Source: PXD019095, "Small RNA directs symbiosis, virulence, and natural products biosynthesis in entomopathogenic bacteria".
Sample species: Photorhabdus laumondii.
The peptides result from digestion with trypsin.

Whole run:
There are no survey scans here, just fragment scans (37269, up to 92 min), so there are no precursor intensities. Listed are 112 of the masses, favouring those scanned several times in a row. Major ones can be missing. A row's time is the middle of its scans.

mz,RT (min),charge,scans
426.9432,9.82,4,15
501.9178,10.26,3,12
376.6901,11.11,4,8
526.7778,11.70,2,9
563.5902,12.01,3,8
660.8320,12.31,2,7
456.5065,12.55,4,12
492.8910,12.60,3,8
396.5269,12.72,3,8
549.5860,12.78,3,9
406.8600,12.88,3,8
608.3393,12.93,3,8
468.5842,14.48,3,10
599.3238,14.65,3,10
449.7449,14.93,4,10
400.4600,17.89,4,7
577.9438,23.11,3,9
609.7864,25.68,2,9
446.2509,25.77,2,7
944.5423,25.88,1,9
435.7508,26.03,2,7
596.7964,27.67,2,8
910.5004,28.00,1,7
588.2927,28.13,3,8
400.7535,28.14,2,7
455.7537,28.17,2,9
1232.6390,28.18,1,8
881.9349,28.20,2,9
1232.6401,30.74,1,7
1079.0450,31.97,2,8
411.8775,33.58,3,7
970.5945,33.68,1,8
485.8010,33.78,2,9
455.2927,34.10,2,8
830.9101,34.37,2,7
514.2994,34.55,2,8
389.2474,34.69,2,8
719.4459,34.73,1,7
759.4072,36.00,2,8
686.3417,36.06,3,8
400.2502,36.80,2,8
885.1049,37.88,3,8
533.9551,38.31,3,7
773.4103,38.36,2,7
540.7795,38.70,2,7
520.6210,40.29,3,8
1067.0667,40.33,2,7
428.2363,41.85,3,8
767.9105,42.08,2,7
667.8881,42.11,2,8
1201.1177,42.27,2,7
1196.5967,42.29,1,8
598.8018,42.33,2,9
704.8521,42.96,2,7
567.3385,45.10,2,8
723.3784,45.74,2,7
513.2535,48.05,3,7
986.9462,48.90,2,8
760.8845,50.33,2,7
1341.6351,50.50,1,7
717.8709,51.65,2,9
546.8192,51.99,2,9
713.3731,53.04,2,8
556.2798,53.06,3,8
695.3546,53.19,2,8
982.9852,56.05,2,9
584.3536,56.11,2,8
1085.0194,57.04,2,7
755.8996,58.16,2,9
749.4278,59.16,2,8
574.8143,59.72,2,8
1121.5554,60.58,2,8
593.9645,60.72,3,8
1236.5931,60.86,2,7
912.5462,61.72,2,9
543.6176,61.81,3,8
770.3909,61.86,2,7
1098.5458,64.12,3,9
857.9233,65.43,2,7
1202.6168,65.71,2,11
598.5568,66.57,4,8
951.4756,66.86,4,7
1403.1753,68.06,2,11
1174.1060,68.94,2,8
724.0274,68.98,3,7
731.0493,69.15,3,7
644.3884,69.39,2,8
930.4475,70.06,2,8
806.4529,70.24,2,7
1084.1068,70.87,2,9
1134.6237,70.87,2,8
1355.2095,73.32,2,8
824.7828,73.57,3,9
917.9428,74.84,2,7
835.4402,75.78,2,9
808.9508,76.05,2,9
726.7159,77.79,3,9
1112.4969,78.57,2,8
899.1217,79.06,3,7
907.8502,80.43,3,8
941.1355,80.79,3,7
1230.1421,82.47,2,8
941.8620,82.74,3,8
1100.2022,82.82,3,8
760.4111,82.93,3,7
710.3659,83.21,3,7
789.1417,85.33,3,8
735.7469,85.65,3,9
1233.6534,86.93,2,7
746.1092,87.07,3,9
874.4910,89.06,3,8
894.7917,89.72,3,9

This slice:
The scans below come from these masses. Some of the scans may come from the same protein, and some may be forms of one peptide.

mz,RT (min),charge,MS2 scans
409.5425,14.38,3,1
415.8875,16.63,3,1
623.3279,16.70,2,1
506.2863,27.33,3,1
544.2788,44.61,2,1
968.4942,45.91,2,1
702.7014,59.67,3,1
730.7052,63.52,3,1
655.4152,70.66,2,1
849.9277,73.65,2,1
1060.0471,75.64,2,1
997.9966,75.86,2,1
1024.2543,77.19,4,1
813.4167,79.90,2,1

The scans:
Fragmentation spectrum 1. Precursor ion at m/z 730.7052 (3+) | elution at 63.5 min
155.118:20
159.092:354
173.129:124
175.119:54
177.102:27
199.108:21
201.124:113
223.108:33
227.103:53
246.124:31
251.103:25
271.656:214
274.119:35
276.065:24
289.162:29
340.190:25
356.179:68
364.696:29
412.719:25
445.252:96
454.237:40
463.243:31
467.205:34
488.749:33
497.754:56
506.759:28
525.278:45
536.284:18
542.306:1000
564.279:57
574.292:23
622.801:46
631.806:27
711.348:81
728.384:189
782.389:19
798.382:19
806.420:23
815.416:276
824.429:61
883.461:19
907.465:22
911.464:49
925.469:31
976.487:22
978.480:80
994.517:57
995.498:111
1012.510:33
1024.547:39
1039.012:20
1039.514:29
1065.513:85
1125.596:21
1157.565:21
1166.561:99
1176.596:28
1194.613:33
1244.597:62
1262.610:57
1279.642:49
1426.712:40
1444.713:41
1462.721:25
Peak annotations:
m/z 542.306: y5
m/z 159.092: imm W
m/z 815.416: y7
m/z 271.656: y5++
m/z 728.384: y6
m/z 173.129: a2
m/z 201.124: b2
m/z 995.498: y17++
m/z 1166.561: y10
m/z 445.252: y4
m/z 1065.513: y9
m/z 711.348: internal-PELSHF
m/z 978.480: y8
m/z 356.179: y6-NH3++
m/z 564.279: internal-PELSH
m/z 1262.610: y11-NH3
m/z 175.119: y1
m/z 227.103: internal-PE
m/z 911.464: b8
m/z 1279.642: y11
m/z 525.278: y5-NH3
m/z 1444.713: b13-H2O
m/z 1426.712: y12
m/z 1024.547: b9
m/z 274.119: internal-SW
m/z 1194.613: b11-H2O
m/z 223.108: internal-SY-CO
m/z 246.124: internal-SW-CO
m/z 364.696: y6++
m/z 1039.514: y18++ isotope
m/z 631.806: y11-NH3++
m/z 340.190: internal-PEL
m/z 1462.721: b13
m/z 251.103: internal-SY
m/z 1125.596: b10
m/z 199.108: internal-PE-CO
m/z 1039.012: y18++
m/z 883.461: a8
m/z 782.389: y13++
Peptide call: LSPELSHFLTSYSWPGNVR (confident, 99%)
Protein: HTH-type transcriptional regulatory protein TyrR (tyrR, A0A6L9JIH9)

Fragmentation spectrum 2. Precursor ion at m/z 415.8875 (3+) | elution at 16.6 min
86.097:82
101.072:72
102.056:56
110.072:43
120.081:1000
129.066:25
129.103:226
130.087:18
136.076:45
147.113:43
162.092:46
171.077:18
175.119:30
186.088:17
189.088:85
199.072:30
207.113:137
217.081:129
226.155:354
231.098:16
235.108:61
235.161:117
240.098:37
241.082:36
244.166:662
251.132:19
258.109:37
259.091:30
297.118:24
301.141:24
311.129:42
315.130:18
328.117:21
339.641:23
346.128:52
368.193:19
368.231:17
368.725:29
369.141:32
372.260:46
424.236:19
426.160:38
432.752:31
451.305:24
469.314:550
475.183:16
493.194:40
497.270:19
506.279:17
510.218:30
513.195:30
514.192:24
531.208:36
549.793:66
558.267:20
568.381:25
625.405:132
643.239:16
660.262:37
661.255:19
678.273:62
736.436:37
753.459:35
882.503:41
Peak annotations:
m/z 120.081: imm F
m/z 244.166: y2
m/z 469.314: y4
m/z 226.155: y2-H2O
m/z 129.103: y1-H2O
m/z 207.113: a2
m/z 625.405: y6
m/z 217.081: internal-SE
m/z 235.161: y4++
m/z 189.088: internal-SE-CO
m/z 101.072: imm Q
m/z 549.793: y10++
m/z 678.273: b6
m/z 235.108: b2
m/z 102.056: imm E
m/z 346.128: internal-SEE
m/z 372.260: y3
m/z 147.113: y1
m/z 882.503: y8
m/z 493.194: b4
m/z 258.109: internal-EQ
m/z 240.098: internal-EQ-H2O
m/z 660.262: b6-H2O
m/z 736.436: y7-NH3
m/z 241.082: internal-EE-H2O
m/z 753.459: y7
m/z 432.752: y8-H2O++
m/z 199.072: internal-SE-H2O
m/z 259.091: internal-EE
m/z 368.725: y7-NH3++
m/z 568.381: y5
m/z 451.305: y4-H2O
m/z 297.118: internal-EQG-H2O
m/z 328.117: internal-SEE-H2O
m/z 497.270: y9-H2O++
m/z 661.255: b6-H2O isotope
m/z 315.130: internal-EQG
m/z 130.087: y1-NH3
m/z 186.088: internal-QG
m/z 506.279: y9++
m/z 231.098: internal-EE-CO
m/z 475.183: b4-H2O
Peptide call: FSEEQGVPKPK (confident, 99%)
Protein: HTH-type transcriptional regulatory protein TyrR (tyrR, A0A6L9JIH9)

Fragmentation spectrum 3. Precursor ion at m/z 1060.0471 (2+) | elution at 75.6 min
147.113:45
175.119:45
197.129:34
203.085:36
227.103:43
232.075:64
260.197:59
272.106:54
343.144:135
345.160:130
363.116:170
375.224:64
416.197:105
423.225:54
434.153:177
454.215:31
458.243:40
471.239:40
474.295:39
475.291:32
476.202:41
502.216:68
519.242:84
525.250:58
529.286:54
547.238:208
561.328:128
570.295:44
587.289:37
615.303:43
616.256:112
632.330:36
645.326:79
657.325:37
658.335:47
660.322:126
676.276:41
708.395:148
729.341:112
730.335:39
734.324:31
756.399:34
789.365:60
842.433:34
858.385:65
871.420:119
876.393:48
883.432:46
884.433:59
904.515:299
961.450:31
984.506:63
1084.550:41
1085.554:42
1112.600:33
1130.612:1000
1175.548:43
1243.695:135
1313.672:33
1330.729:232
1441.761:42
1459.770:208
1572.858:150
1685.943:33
Peak annotations:
m/z 1130.612: y10
m/z 904.515: y8
m/z 1330.729: y12
m/z 1459.770: y13
m/z 547.238: b5
m/z 434.153: b4
m/z 363.116: b3
m/z 1572.858: y14
m/z 708.395: y6
m/z 1243.695: y11
m/z 345.160: internal-C(cam)AL
m/z 561.328: y5
m/z 660.322: b6
m/z 519.242: a5
m/z 645.326: internal-PVFSVD
m/z 858.385: b8-H2O
m/z 232.075: internal-C(cam)A
m/z 375.224: y3
m/z 789.365: b7
m/z 260.197: y2
m/z 423.225: internal-PEPV
m/z 876.393: b8
m/z 147.113: y1
m/z 570.295: internal-PEPVF
m/z 227.103: internal-PE
m/z 1441.761: y13-H2O
m/z 476.202: internal-MC(cam)AL
m/z 458.243: internal-C(cam)ALL
m/z 474.295: y4
m/z 657.325: internal-PEPVFS
m/z 203.085: b2
m/z 632.330: a6
m/z 197.129: internal-PV
m/z 1685.943: y15
m/z 1112.600: y10-H2O
Peptide call: AMC(cam)ALLESLPEPVFSVDLK (confident, 99%)
Protein: HTH-type transcriptional regulatory protein TyrR (tyrR, A0A6L9JIH9)

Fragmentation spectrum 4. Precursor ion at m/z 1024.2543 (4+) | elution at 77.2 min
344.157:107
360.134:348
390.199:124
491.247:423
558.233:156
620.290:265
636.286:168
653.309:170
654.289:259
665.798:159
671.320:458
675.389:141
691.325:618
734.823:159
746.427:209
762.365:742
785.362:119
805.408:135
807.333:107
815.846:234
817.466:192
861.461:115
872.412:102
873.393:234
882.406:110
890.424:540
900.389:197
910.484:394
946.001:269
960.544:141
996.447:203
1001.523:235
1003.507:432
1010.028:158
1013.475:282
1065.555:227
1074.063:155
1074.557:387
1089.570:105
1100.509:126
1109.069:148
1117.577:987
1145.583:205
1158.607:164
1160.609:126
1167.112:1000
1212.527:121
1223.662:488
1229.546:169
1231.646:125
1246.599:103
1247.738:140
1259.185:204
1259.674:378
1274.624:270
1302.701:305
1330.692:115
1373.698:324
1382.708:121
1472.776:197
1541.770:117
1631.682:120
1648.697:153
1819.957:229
Peak annotations:
m/z 1167.112: y22++
m/z 1117.577: y21++
m/z 762.365: y7
m/z 691.325: y6
m/z 890.424: y8
m/z 1223.662: y23++
m/z 671.320: b6
m/z 1003.507: y9
m/z 491.247: y4
m/z 910.484: y17++
m/z 1074.557: y20++ isotope
m/z 360.134: b3
m/z 1373.698: y13
m/z 1013.475: b9
m/z 1274.624: y12
m/z 946.001: y18++
m/z 620.290: y5
m/z 654.289: b6-NH3
m/z 1001.523: y19-NH3++
m/z 873.393: y8-NH3
m/z 1819.957: y17
m/z 1145.583: y11
m/z 996.447: b9-NH3
m/z 900.389: b8
m/z 1472.776: y14
m/z 653.309: b6-H2O
m/z 1229.546: b11
m/z 1158.607: y22-NH3++
m/z 1010.028: y19++
m/z 558.233: b5
m/z 1074.063: y20++
m/z 1648.697: b15
m/z 1109.069: y21-NH3++
m/z 675.389: internal-PLHVVE
m/z 805.408: y15++
m/z 1100.509: b10
m/z 390.199: y3
m/z 1212.527: b11-NH3
m/z 1382.708: y26++
m/z 1631.682: b15-NH3
m/z 785.362: b7
m/z 344.157: internal-SQQ
m/z 872.412: y8-H2O
Peptide call: MNNPTINDLSETC(cam)SAIVSQQAPLHVVEAALQAAETENK (confident, 99%)
Protein: Uncharacterized protein (GPY51_02690, A0A6L9JIQ4)

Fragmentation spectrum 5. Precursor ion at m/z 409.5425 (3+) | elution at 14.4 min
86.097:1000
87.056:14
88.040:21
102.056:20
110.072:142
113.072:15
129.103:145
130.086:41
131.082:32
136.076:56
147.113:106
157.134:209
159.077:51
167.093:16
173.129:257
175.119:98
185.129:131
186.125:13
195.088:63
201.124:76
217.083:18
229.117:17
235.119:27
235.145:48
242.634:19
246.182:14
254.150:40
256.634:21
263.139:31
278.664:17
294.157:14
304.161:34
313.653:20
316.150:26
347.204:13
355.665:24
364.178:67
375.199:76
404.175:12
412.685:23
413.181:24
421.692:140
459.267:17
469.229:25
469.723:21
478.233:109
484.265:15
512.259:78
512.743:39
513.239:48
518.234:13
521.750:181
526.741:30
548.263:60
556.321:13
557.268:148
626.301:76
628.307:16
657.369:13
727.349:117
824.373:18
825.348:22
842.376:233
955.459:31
Peak annotations:
m/z 86.097: imm L/I
m/z 173.129: internal-SL-CO
m/z 842.376: y7
m/z 157.134: a2
m/z 521.750: y9++
m/z 557.268: y10++
m/z 110.072: imm H
m/z 421.692: y7++
m/z 185.129: b2
m/z 727.349: y6
m/z 478.233: y8++
m/z 175.119: y1
m/z 512.259: y4
m/z 626.301: y5
m/z 201.124: internal-SL
m/z 375.199: y3
m/z 364.178: y6++
m/z 548.263: y10-H2O++
m/z 159.077: internal-AS
m/z 513.239: y9-NH3++
m/z 254.150: b3-H2O
m/z 512.743: y9-H2O++
m/z 304.161: y2
m/z 131.082: internal-AS-CO
m/z 955.459: y8
m/z 316.150: internal-SLD
m/z 469.229: y8-H2O++
m/z 413.181: y7-NH3++
m/z 355.665: y6-NH3++
m/z 412.685: y7-H2O++
m/z 825.348: y7-NH3
m/z 469.723: y8-NH3++
m/z 88.040: imm D
m/z 256.634: y4++
m/z 102.056: imm E
m/z 313.653: y5++
m/z 217.083: internal-DT
m/z 824.373: y7-H2O
m/z 229.117: internal-LD
m/z 87.056: imm N
Peptide call: IASLDTNHAER (confident, 99%)
Protein: UPF0312 protein plu2095 (plu2095, Q7N562)

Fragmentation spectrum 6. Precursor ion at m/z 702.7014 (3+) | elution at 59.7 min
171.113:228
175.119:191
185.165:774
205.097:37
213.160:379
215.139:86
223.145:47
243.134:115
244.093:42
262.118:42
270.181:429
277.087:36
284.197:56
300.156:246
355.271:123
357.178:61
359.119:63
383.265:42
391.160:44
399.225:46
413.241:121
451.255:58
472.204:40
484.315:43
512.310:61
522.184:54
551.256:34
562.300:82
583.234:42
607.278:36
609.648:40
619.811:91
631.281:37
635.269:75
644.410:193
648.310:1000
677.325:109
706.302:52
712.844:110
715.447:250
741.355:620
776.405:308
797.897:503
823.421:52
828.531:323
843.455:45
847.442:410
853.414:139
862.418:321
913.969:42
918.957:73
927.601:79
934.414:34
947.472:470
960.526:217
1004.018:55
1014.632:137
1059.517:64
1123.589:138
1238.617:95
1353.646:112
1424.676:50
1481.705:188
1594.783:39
Peak annotations:
m/z 648.310: y5
m/z 185.165: a2
m/z 741.355: y13++
m/z 797.897: y14++
m/z 947.472: y17++
m/z 270.181: b3
m/z 847.442: y7
m/z 213.160: b2
m/z 862.418: y15++
m/z 776.405: y6
m/z 300.156: internal-GLE
m/z 171.113: internal-LG
m/z 960.526: y8
m/z 175.119: y1
m/z 1481.705: y13
m/z 853.414: y15-H2O++
m/z 1123.589: y9
m/z 355.271: a4
m/z 413.241: internal-LGLE
m/z 243.134: internal-LE
m/z 1353.646: y11
m/z 712.844: y12++
m/z 677.325: y11++
m/z 1238.617: y10
m/z 619.811: y10++
m/z 215.139: internal-LE-CO
m/z 562.300: y9++
m/z 918.957: y16++
m/z 359.119: internal-GADD
m/z 512.310: b5
m/z 357.178: internal-LGAD
m/z 284.197: internal-LGL
m/z 1004.018: y18++
m/z 1424.676: y12
m/z 484.315: a5
m/z 244.093: internal-GAD
m/z 383.265: b4
m/z 1594.783: y14
m/z 631.281: y5-NH3
m/z 551.256: y4
Peptide call: VLGLELGADDYLAKPFNDR (confident, 99%)
Protein: Transcriptional regulatory protein CpxR (cpxR, A0A6L9JQA2)
Another precursor seems to contribute: FGGESVLAGSIIVR/2 at m/z 702.90, with b2 205.097, b3 262.118, b4 391.160, y6 644.410, y7 715.447, y8 828.531, y9 927.601, y10 1014.632

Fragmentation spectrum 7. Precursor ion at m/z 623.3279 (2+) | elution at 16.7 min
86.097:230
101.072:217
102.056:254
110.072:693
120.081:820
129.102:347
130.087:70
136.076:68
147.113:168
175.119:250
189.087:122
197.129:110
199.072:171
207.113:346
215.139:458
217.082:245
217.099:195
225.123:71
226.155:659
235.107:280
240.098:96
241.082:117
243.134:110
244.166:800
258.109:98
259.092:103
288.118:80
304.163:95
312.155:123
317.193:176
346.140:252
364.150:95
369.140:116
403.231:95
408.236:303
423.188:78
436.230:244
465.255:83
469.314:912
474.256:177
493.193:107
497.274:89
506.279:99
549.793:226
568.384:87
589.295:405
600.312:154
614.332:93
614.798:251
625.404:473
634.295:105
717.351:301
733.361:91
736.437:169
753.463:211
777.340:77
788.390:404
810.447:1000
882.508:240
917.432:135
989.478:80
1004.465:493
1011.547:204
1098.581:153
Same neutral mass as scan 2, at another charge and at about the same time. Recurring here: that scan's y2, y4, y5, y6, y7, y8, y9++ and y10++.
Peak annotations:
m/z 469.314: y4
m/z 120.081: imm F
m/z 244.166: y2
m/z 226.155: y2-H2O
m/z 625.404: y6
m/z 129.102: y1-H2O
m/z 207.113: a2
m/z 235.107: b2
m/z 102.056: imm E
m/z 346.140: b3-H2O
m/z 217.082: internal-SE
m/z 882.508: y8
m/z 549.793: y10++
m/z 101.072: imm Q
m/z 753.463: y7
m/z 1011.547: y9
m/z 217.099: b2-H2O
m/z 199.072: internal-SE-H2O
m/z 736.437: y7-NH3
m/z 147.113: y1
m/z 1098.581: y10
m/z 189.087: internal-SE-CO
m/z 241.082: internal-EE-H2O
m/z 197.129: internal-VP
m/z 493.193: b4
m/z 259.092: internal-EE
m/z 506.279: y9++
m/z 258.109: internal-EQ
m/z 240.098: internal-EQ-H2O
m/z 364.150: b3
m/z 497.274: y9-H2O++
m/z 568.384: y5
m/z 777.340: b7
m/z 130.087: y1-NH3
Peptide call: FSEEQGVPKPK (confident, 99%)
Protein: HTH-type transcriptional regulatory protein TyrR (tyrR, A0A6L9JIH9)
Another precursor seems to contribute: ELSEAQGEVER/2 at m/z 623.80, with y1 175.119, b2 243.134, y2 304.163, y3 403.231, y5 589.295, y6 717.351, y7 788.390, y8 917.432, y9 1004.465

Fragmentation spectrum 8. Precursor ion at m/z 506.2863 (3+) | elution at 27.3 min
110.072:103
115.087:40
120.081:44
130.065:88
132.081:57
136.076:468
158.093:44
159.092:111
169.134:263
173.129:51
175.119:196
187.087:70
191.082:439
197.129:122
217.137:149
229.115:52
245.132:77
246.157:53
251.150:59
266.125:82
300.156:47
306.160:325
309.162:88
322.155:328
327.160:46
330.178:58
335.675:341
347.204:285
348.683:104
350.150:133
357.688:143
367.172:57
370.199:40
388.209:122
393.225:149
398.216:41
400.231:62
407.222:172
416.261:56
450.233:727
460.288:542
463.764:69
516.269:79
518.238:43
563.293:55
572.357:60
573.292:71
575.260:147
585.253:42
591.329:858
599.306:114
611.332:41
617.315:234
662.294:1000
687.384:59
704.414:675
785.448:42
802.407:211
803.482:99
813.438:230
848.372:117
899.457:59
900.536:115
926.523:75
Peak annotations:
m/z 591.329: y5
m/z 704.414: y6
m/z 460.288: y4
m/z 347.204: y3
m/z 169.134: internal-PV-CO
m/z 617.315: b5
m/z 813.438: b7
m/z 175.119: y1
m/z 407.222: b7++
m/z 217.137: internal-IM-CO
m/z 357.688: b6++
m/z 197.129: internal-PV
m/z 388.209: b3
m/z 900.536: y8
m/z 599.306: b5-H2O
m/z 348.683: b6-H2O++
m/z 110.072: imm H
m/z 803.482: y7
m/z 309.162: b5++
m/z 266.125: internal-HQ
m/z 516.269: b4
m/z 245.132: internal-IM
m/z 926.523: b8
m/z 463.764: b8++
m/z 687.384: y6-NH3
m/z 251.150: b2
m/z 330.178: y3-NH3
m/z 367.172: internal-HQT
m/z 246.157: y2
m/z 300.156: b5-H2O++
m/z 158.093: y1-NH3
m/z 785.448: a7
m/z 398.216: b7-H2O++
m/z 370.199: b3-H2O
Peptide call: LHHQTPVIMLTAR (confident, 99%)
Protein: Transcriptional regulatory protein CpxR (cpxR, A0A6L9JQA2)
Another precursor seems to contribute: YWSGPDMR/2 at m/z 506.22, with y2 306.160, b2 350.150, y4 518.238, y5 575.260, y6 662.294, y7 848.372

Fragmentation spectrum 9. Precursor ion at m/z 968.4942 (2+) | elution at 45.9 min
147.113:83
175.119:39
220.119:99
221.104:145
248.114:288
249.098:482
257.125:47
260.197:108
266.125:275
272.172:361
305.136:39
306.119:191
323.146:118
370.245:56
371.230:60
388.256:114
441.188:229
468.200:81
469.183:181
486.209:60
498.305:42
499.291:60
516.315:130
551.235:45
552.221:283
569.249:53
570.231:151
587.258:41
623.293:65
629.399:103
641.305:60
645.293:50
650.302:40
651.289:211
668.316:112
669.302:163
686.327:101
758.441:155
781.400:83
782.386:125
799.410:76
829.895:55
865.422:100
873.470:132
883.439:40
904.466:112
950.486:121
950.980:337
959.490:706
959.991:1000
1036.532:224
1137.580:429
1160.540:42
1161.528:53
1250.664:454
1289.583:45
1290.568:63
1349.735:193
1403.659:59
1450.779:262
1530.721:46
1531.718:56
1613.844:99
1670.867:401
Peak annotations:
m/z 959.991: precursor-NH3++
m/z 959.490: precursor-H2O++
m/z 249.098: b2-NH3
m/z 1250.664: y10
m/z 1137.580: y9
m/z 1670.867: y14
m/z 248.114: b2-H2O
m/z 266.125: b2
m/z 1450.779: y12
m/z 1036.532: y8
m/z 1349.735: y11
m/z 306.119: b3-NH3
m/z 469.183: b4-NH3
m/z 669.302: b6-NH3
m/z 758.441: y6
m/z 570.231: b5-NH3
m/z 873.470: y7
m/z 516.315: y4
m/z 782.386: b7-NH3
m/z 323.146: b3
m/z 388.256: y3
m/z 904.466: y15++
m/z 668.316: b6-H2O
m/z 260.197: y2
m/z 629.399: y5
m/z 686.327: b6
m/z 1613.844: y13
m/z 147.113: y1
m/z 781.400: b7-H2O
m/z 468.200: b4-H2O
m/z 799.410: b7
m/z 1290.568: b11-NH3
m/z 371.230: y3-NH3
m/z 499.291: y4-NH3
m/z 486.209: b4
m/z 1403.659: b12-NH3
m/z 1531.718: b13-NH3
m/z 370.245: y3-H2O
m/z 829.895: b14-H2O++
m/z 1161.528: b10-NH3
m/z 569.249: b5-H2O
m/z 645.293: b11-H2O++
m/z 257.125: internal-QQ
m/z 1530.721: b13-H2O
m/z 1289.583: b11-H2O
m/z 1160.540: b10-H2O
m/z 498.305: y4-H2O
m/z 587.258: b5
m/z 883.439: b8-NH3
m/z 305.136: b3-H2O
Peptide call: QHGYTVLTYDELQQLK (confident, 99%)
Protein: Uncharacterized protein (GPY51_02690, A0A6L9JIQ4)

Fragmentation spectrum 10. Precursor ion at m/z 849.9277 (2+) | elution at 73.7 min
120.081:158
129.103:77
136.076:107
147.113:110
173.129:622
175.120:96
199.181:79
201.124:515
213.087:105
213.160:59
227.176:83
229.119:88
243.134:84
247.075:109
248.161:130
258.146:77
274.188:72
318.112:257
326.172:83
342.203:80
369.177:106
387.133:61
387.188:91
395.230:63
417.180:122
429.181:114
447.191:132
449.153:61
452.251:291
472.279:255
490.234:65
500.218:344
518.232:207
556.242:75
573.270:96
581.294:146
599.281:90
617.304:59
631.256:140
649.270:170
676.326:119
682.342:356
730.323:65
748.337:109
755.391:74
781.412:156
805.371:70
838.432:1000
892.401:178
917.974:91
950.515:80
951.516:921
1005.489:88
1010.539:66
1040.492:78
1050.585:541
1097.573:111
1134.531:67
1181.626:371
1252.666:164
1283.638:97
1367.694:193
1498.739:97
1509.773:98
Peak annotations: no ion series assigned
Peptide call: no reliable match

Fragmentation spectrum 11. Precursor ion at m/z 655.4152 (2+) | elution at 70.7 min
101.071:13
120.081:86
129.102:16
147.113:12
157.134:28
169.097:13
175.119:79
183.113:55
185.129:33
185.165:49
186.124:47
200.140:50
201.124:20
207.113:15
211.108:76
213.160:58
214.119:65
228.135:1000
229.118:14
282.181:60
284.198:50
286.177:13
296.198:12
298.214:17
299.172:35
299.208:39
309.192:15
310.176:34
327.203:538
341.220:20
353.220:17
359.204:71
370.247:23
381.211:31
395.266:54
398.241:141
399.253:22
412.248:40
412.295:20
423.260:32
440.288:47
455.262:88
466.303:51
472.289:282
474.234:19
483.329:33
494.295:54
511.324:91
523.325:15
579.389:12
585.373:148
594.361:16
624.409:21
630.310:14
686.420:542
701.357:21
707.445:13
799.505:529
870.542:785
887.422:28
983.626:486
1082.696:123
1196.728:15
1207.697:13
Peak annotations:
m/z 228.135: b2
m/z 870.542: y8
m/z 686.420: y6
m/z 327.203: b3
m/z 799.505: y7
m/z 983.626: y9
m/z 472.289: y4
m/z 585.373: y5
m/z 398.241: internal-NVLA
m/z 1082.696: y10
m/z 511.324: b5
m/z 455.262: y4-NH3
m/z 175.119: y1
m/z 211.108: b2-NH3
m/z 214.119: internal-NV
m/z 213.160: internal-VL
m/z 183.113: internal-SL-H2O
m/z 494.295: b5-NH3
m/z 200.140: a2
m/z 284.198: internal-VLA
m/z 185.165: internal-VL-CO
m/z 186.124: internal-NV-CO
m/z 440.288: b4
m/z 299.208: a3
m/z 310.176: b3-NH3
m/z 185.129: internal-LA
m/z 483.329: a5
m/z 423.260: b4-NH3
m/z 157.134: internal-LA-CO
m/z 624.409: b6
m/z 412.295: a4
m/z 201.124: internal-SL
m/z 298.214: internal-LAI
m/z 309.192: b3-H2O
m/z 1196.728: y11
m/z 707.445: b7-H2O
m/z 286.177: internal-AIT
Peptide call: LNVLAITLPSLR (confident, 99%)
Protein: HTH-type transcriptional regulatory protein TyrR (tyrR, A0A6L9JIH9)

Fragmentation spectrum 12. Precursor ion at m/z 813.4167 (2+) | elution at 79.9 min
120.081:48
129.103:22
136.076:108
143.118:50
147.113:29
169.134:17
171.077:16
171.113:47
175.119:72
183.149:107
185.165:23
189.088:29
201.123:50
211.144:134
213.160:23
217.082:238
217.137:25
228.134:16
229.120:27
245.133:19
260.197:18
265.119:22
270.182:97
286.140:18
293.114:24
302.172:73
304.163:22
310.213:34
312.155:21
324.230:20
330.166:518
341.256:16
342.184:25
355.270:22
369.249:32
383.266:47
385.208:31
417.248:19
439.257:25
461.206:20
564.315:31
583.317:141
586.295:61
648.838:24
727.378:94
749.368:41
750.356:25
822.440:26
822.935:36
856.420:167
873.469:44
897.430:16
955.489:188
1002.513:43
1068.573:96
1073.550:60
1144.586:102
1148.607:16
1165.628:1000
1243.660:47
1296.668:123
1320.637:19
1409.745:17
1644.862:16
Peak annotations:
m/z 1165.628: y9
m/z 330.166: b3
m/z 217.082: b2
m/z 955.489: y7
m/z 856.420: y6
m/z 583.317: y9++
m/z 211.144: internal-PL
m/z 1296.668: y10
m/z 136.076: imm Y
m/z 183.149: internal-PL-CO
m/z 1068.573: y8
m/z 727.378: y5
m/z 302.172: a3
m/z 175.119: y1
m/z 201.123: internal-DI-CO
m/z 120.081: imm F
m/z 310.213: internal-PLV
m/z 564.315: y4
m/z 189.088: a2
m/z 229.120: internal-DI
m/z 439.257: internal-PLVE
m/z 342.184: internal-IMP
m/z 217.137: internal-IM-CO
m/z 648.838: y10++
m/z 293.114: internal-EY
m/z 213.160: internal-LV
m/z 185.165: internal-LV-CO
m/z 304.163: y2
m/z 265.119: internal-EY-CO
m/z 312.155: b3-H2O
m/z 461.206: b4
m/z 417.248: y3
m/z 245.133: internal-IM
m/z 1409.745: y11
m/z 1148.607: y9-NH3
Peptide call: TDIMPLVEYFIER (confident, 99%)
Protein: HTH-type transcriptional regulatory protein TyrR (tyrR, A0A6L9JIH9)

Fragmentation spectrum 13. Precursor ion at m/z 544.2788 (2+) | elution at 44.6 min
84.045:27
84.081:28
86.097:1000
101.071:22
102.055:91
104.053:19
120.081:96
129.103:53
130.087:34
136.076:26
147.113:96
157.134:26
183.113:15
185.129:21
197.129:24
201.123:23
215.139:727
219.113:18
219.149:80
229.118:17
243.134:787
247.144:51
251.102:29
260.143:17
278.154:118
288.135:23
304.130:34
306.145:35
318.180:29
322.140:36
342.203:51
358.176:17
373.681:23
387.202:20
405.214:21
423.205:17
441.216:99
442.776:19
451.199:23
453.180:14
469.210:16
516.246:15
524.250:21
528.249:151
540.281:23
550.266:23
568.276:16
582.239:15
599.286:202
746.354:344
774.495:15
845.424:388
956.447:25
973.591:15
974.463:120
Peak annotations:
m/z 86.097: imm L/I
m/z 243.134: b2
m/z 215.139: a2
m/z 845.424: y7
m/z 746.354: y6
m/z 599.286: y5
m/z 528.249: y4
m/z 974.463: y8
m/z 278.154: y2
m/z 441.216: y3
m/z 120.081: imm F
m/z 147.113: y1
m/z 102.055: imm E
m/z 219.149: internal-VF-CO
m/z 129.103: y1-H2O
m/z 342.203: b3
m/z 247.144: internal-VF
m/z 322.140: internal-ASY
m/z 306.145: internal-FAS
m/z 304.130: internal-ASY-H2O
m/z 130.087: y1-NH3
m/z 318.180: internal-VFA
m/z 251.102: internal-SY
m/z 84.081: imm K-NH3
m/z 84.045: imm E-H2O
m/z 136.076: imm Y
m/z 956.447: y8-H2O
m/z 288.135: internal-FAS-H2O
m/z 201.123: internal-EV-CO
m/z 373.681: y6++
m/z 405.214: internal-VFAS
m/z 104.053: imm M
m/z 219.113: internal-FA
m/z 260.143: y2-H2O
m/z 229.118: internal-EV
m/z 423.205: y3-H2O
m/z 469.210: internal-FASY
m/z 453.180: internal-ASYM
Peptide call: LEVFASYMK (confident, 99%)
Protein: Uncharacterized protein (GPY51_02690, A0A6L9JIQ4)

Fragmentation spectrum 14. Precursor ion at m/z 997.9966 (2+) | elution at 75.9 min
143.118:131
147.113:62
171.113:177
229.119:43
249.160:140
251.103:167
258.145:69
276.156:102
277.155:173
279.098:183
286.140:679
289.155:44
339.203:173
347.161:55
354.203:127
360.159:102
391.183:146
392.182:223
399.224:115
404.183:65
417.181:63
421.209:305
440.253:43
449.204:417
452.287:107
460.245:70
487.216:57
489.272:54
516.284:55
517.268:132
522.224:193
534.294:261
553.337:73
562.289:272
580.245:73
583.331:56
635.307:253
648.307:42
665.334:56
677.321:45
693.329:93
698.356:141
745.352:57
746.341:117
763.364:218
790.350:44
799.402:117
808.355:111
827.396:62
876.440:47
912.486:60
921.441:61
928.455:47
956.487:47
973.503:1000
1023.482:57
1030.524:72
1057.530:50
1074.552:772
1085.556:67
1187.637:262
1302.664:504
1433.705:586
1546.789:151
Peak annotations:
m/z 973.503: y8
m/z 1074.552: y9
m/z 286.140: b3
m/z 1433.705: y12
m/z 1302.664: y11
m/z 449.204: b4
m/z 421.209: a4
m/z 562.289: b5
m/z 1187.637: y10
m/z 534.294: a5
m/z 635.307: y5
m/z 392.182: internal-LDY
m/z 763.364: y6
m/z 522.224: y4
m/z 279.098: internal-DY
m/z 171.113: b2
m/z 339.203: internal-PIQ
m/z 277.155: internal-YL
m/z 251.103: internal-DY-CO
m/z 1546.789: y13
m/z 391.183: y3
m/z 698.356: internal-PIQLMD
m/z 249.160: internal-YL-CO
m/z 143.118: a2
m/z 746.341: y6-NH3
m/z 808.355: b7
m/z 452.287: internal-PIQL
m/z 360.159: internal-LMD
m/z 276.156: y2
m/z 693.329: b6
m/z 258.145: a3
m/z 147.113: y1
m/z 921.441: b8
m/z 745.352: y6-H2O
m/z 583.331: internal-PIQLM
m/z 665.334: a6
m/z 1057.530: y9-NH3
m/z 790.350: b7-H2O
m/z 229.119: internal-LD
m/z 440.253: internal-TPIQ
Peptide call: GLDYLMDITPIQLMDEK (confident, 99%)
Protein: HTH-type transcriptional regulatory protein TyrR (tyrR, A0A6L9JIH9)

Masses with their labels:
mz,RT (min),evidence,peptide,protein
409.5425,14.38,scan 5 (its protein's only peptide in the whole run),IASLDTNHAER,plu2095 (rests on one peptide)
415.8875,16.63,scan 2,FSEEQGVPKPK,tyrR
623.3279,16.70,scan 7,FSEEQGVPKPK,tyrR
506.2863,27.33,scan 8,LHHQTPVIMLTAR,cpxR
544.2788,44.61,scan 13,LEVFASYMK,Uncharacterized protein (A0A6L9JIQ4)
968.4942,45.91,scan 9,QHGYTVLTYDELQQLK,Uncharacterized protein (A0A6L9JIQ4)
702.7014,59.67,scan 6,VLGLELGADDYLAKPFNDR,cpxR
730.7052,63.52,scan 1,LSPELSHFLTSYSWPGNVR,tyrR
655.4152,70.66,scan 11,LNVLAITLPSLR,tyrR
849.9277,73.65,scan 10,unknown,-
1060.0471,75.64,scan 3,AMC(cam)ALLESLPEPVFSVDLK,tyrR
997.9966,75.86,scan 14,GLDYLMDITPIQLMDEK,tyrR
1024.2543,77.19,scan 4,MNNPTINDLSETC(cam)SAIVSQQAPLHVVEAALQAAETENK,Uncharacterized protein (A0A6L9JIQ4)
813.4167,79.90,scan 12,TDIMPLVEYFIER,tyrR

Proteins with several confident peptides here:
- Scans 1, 2, 3, 7, 11, 12 and 14: 6 peptides of HTH-type transcriptional regulatory protein TyrR (tyrR, A0A6L9JIH9). These scans cover residues 81-99, 154-170, 367-378 and 382-424 of its 527 residues.
- Scans 4, 9 and 13: 3 peptides of Uncharacterized protein (GPY51_02690, A0A6L9JIQ4). These scans cover residues 1-38 and 62-86 of its 124 residues.
- Scans 6 and 8: 2 peptides of Transcriptional regulatory protein CpxR (cpxR, A0A6L9JQA2). These scans cover residues 68-80 and 87-105 of its 231 residues.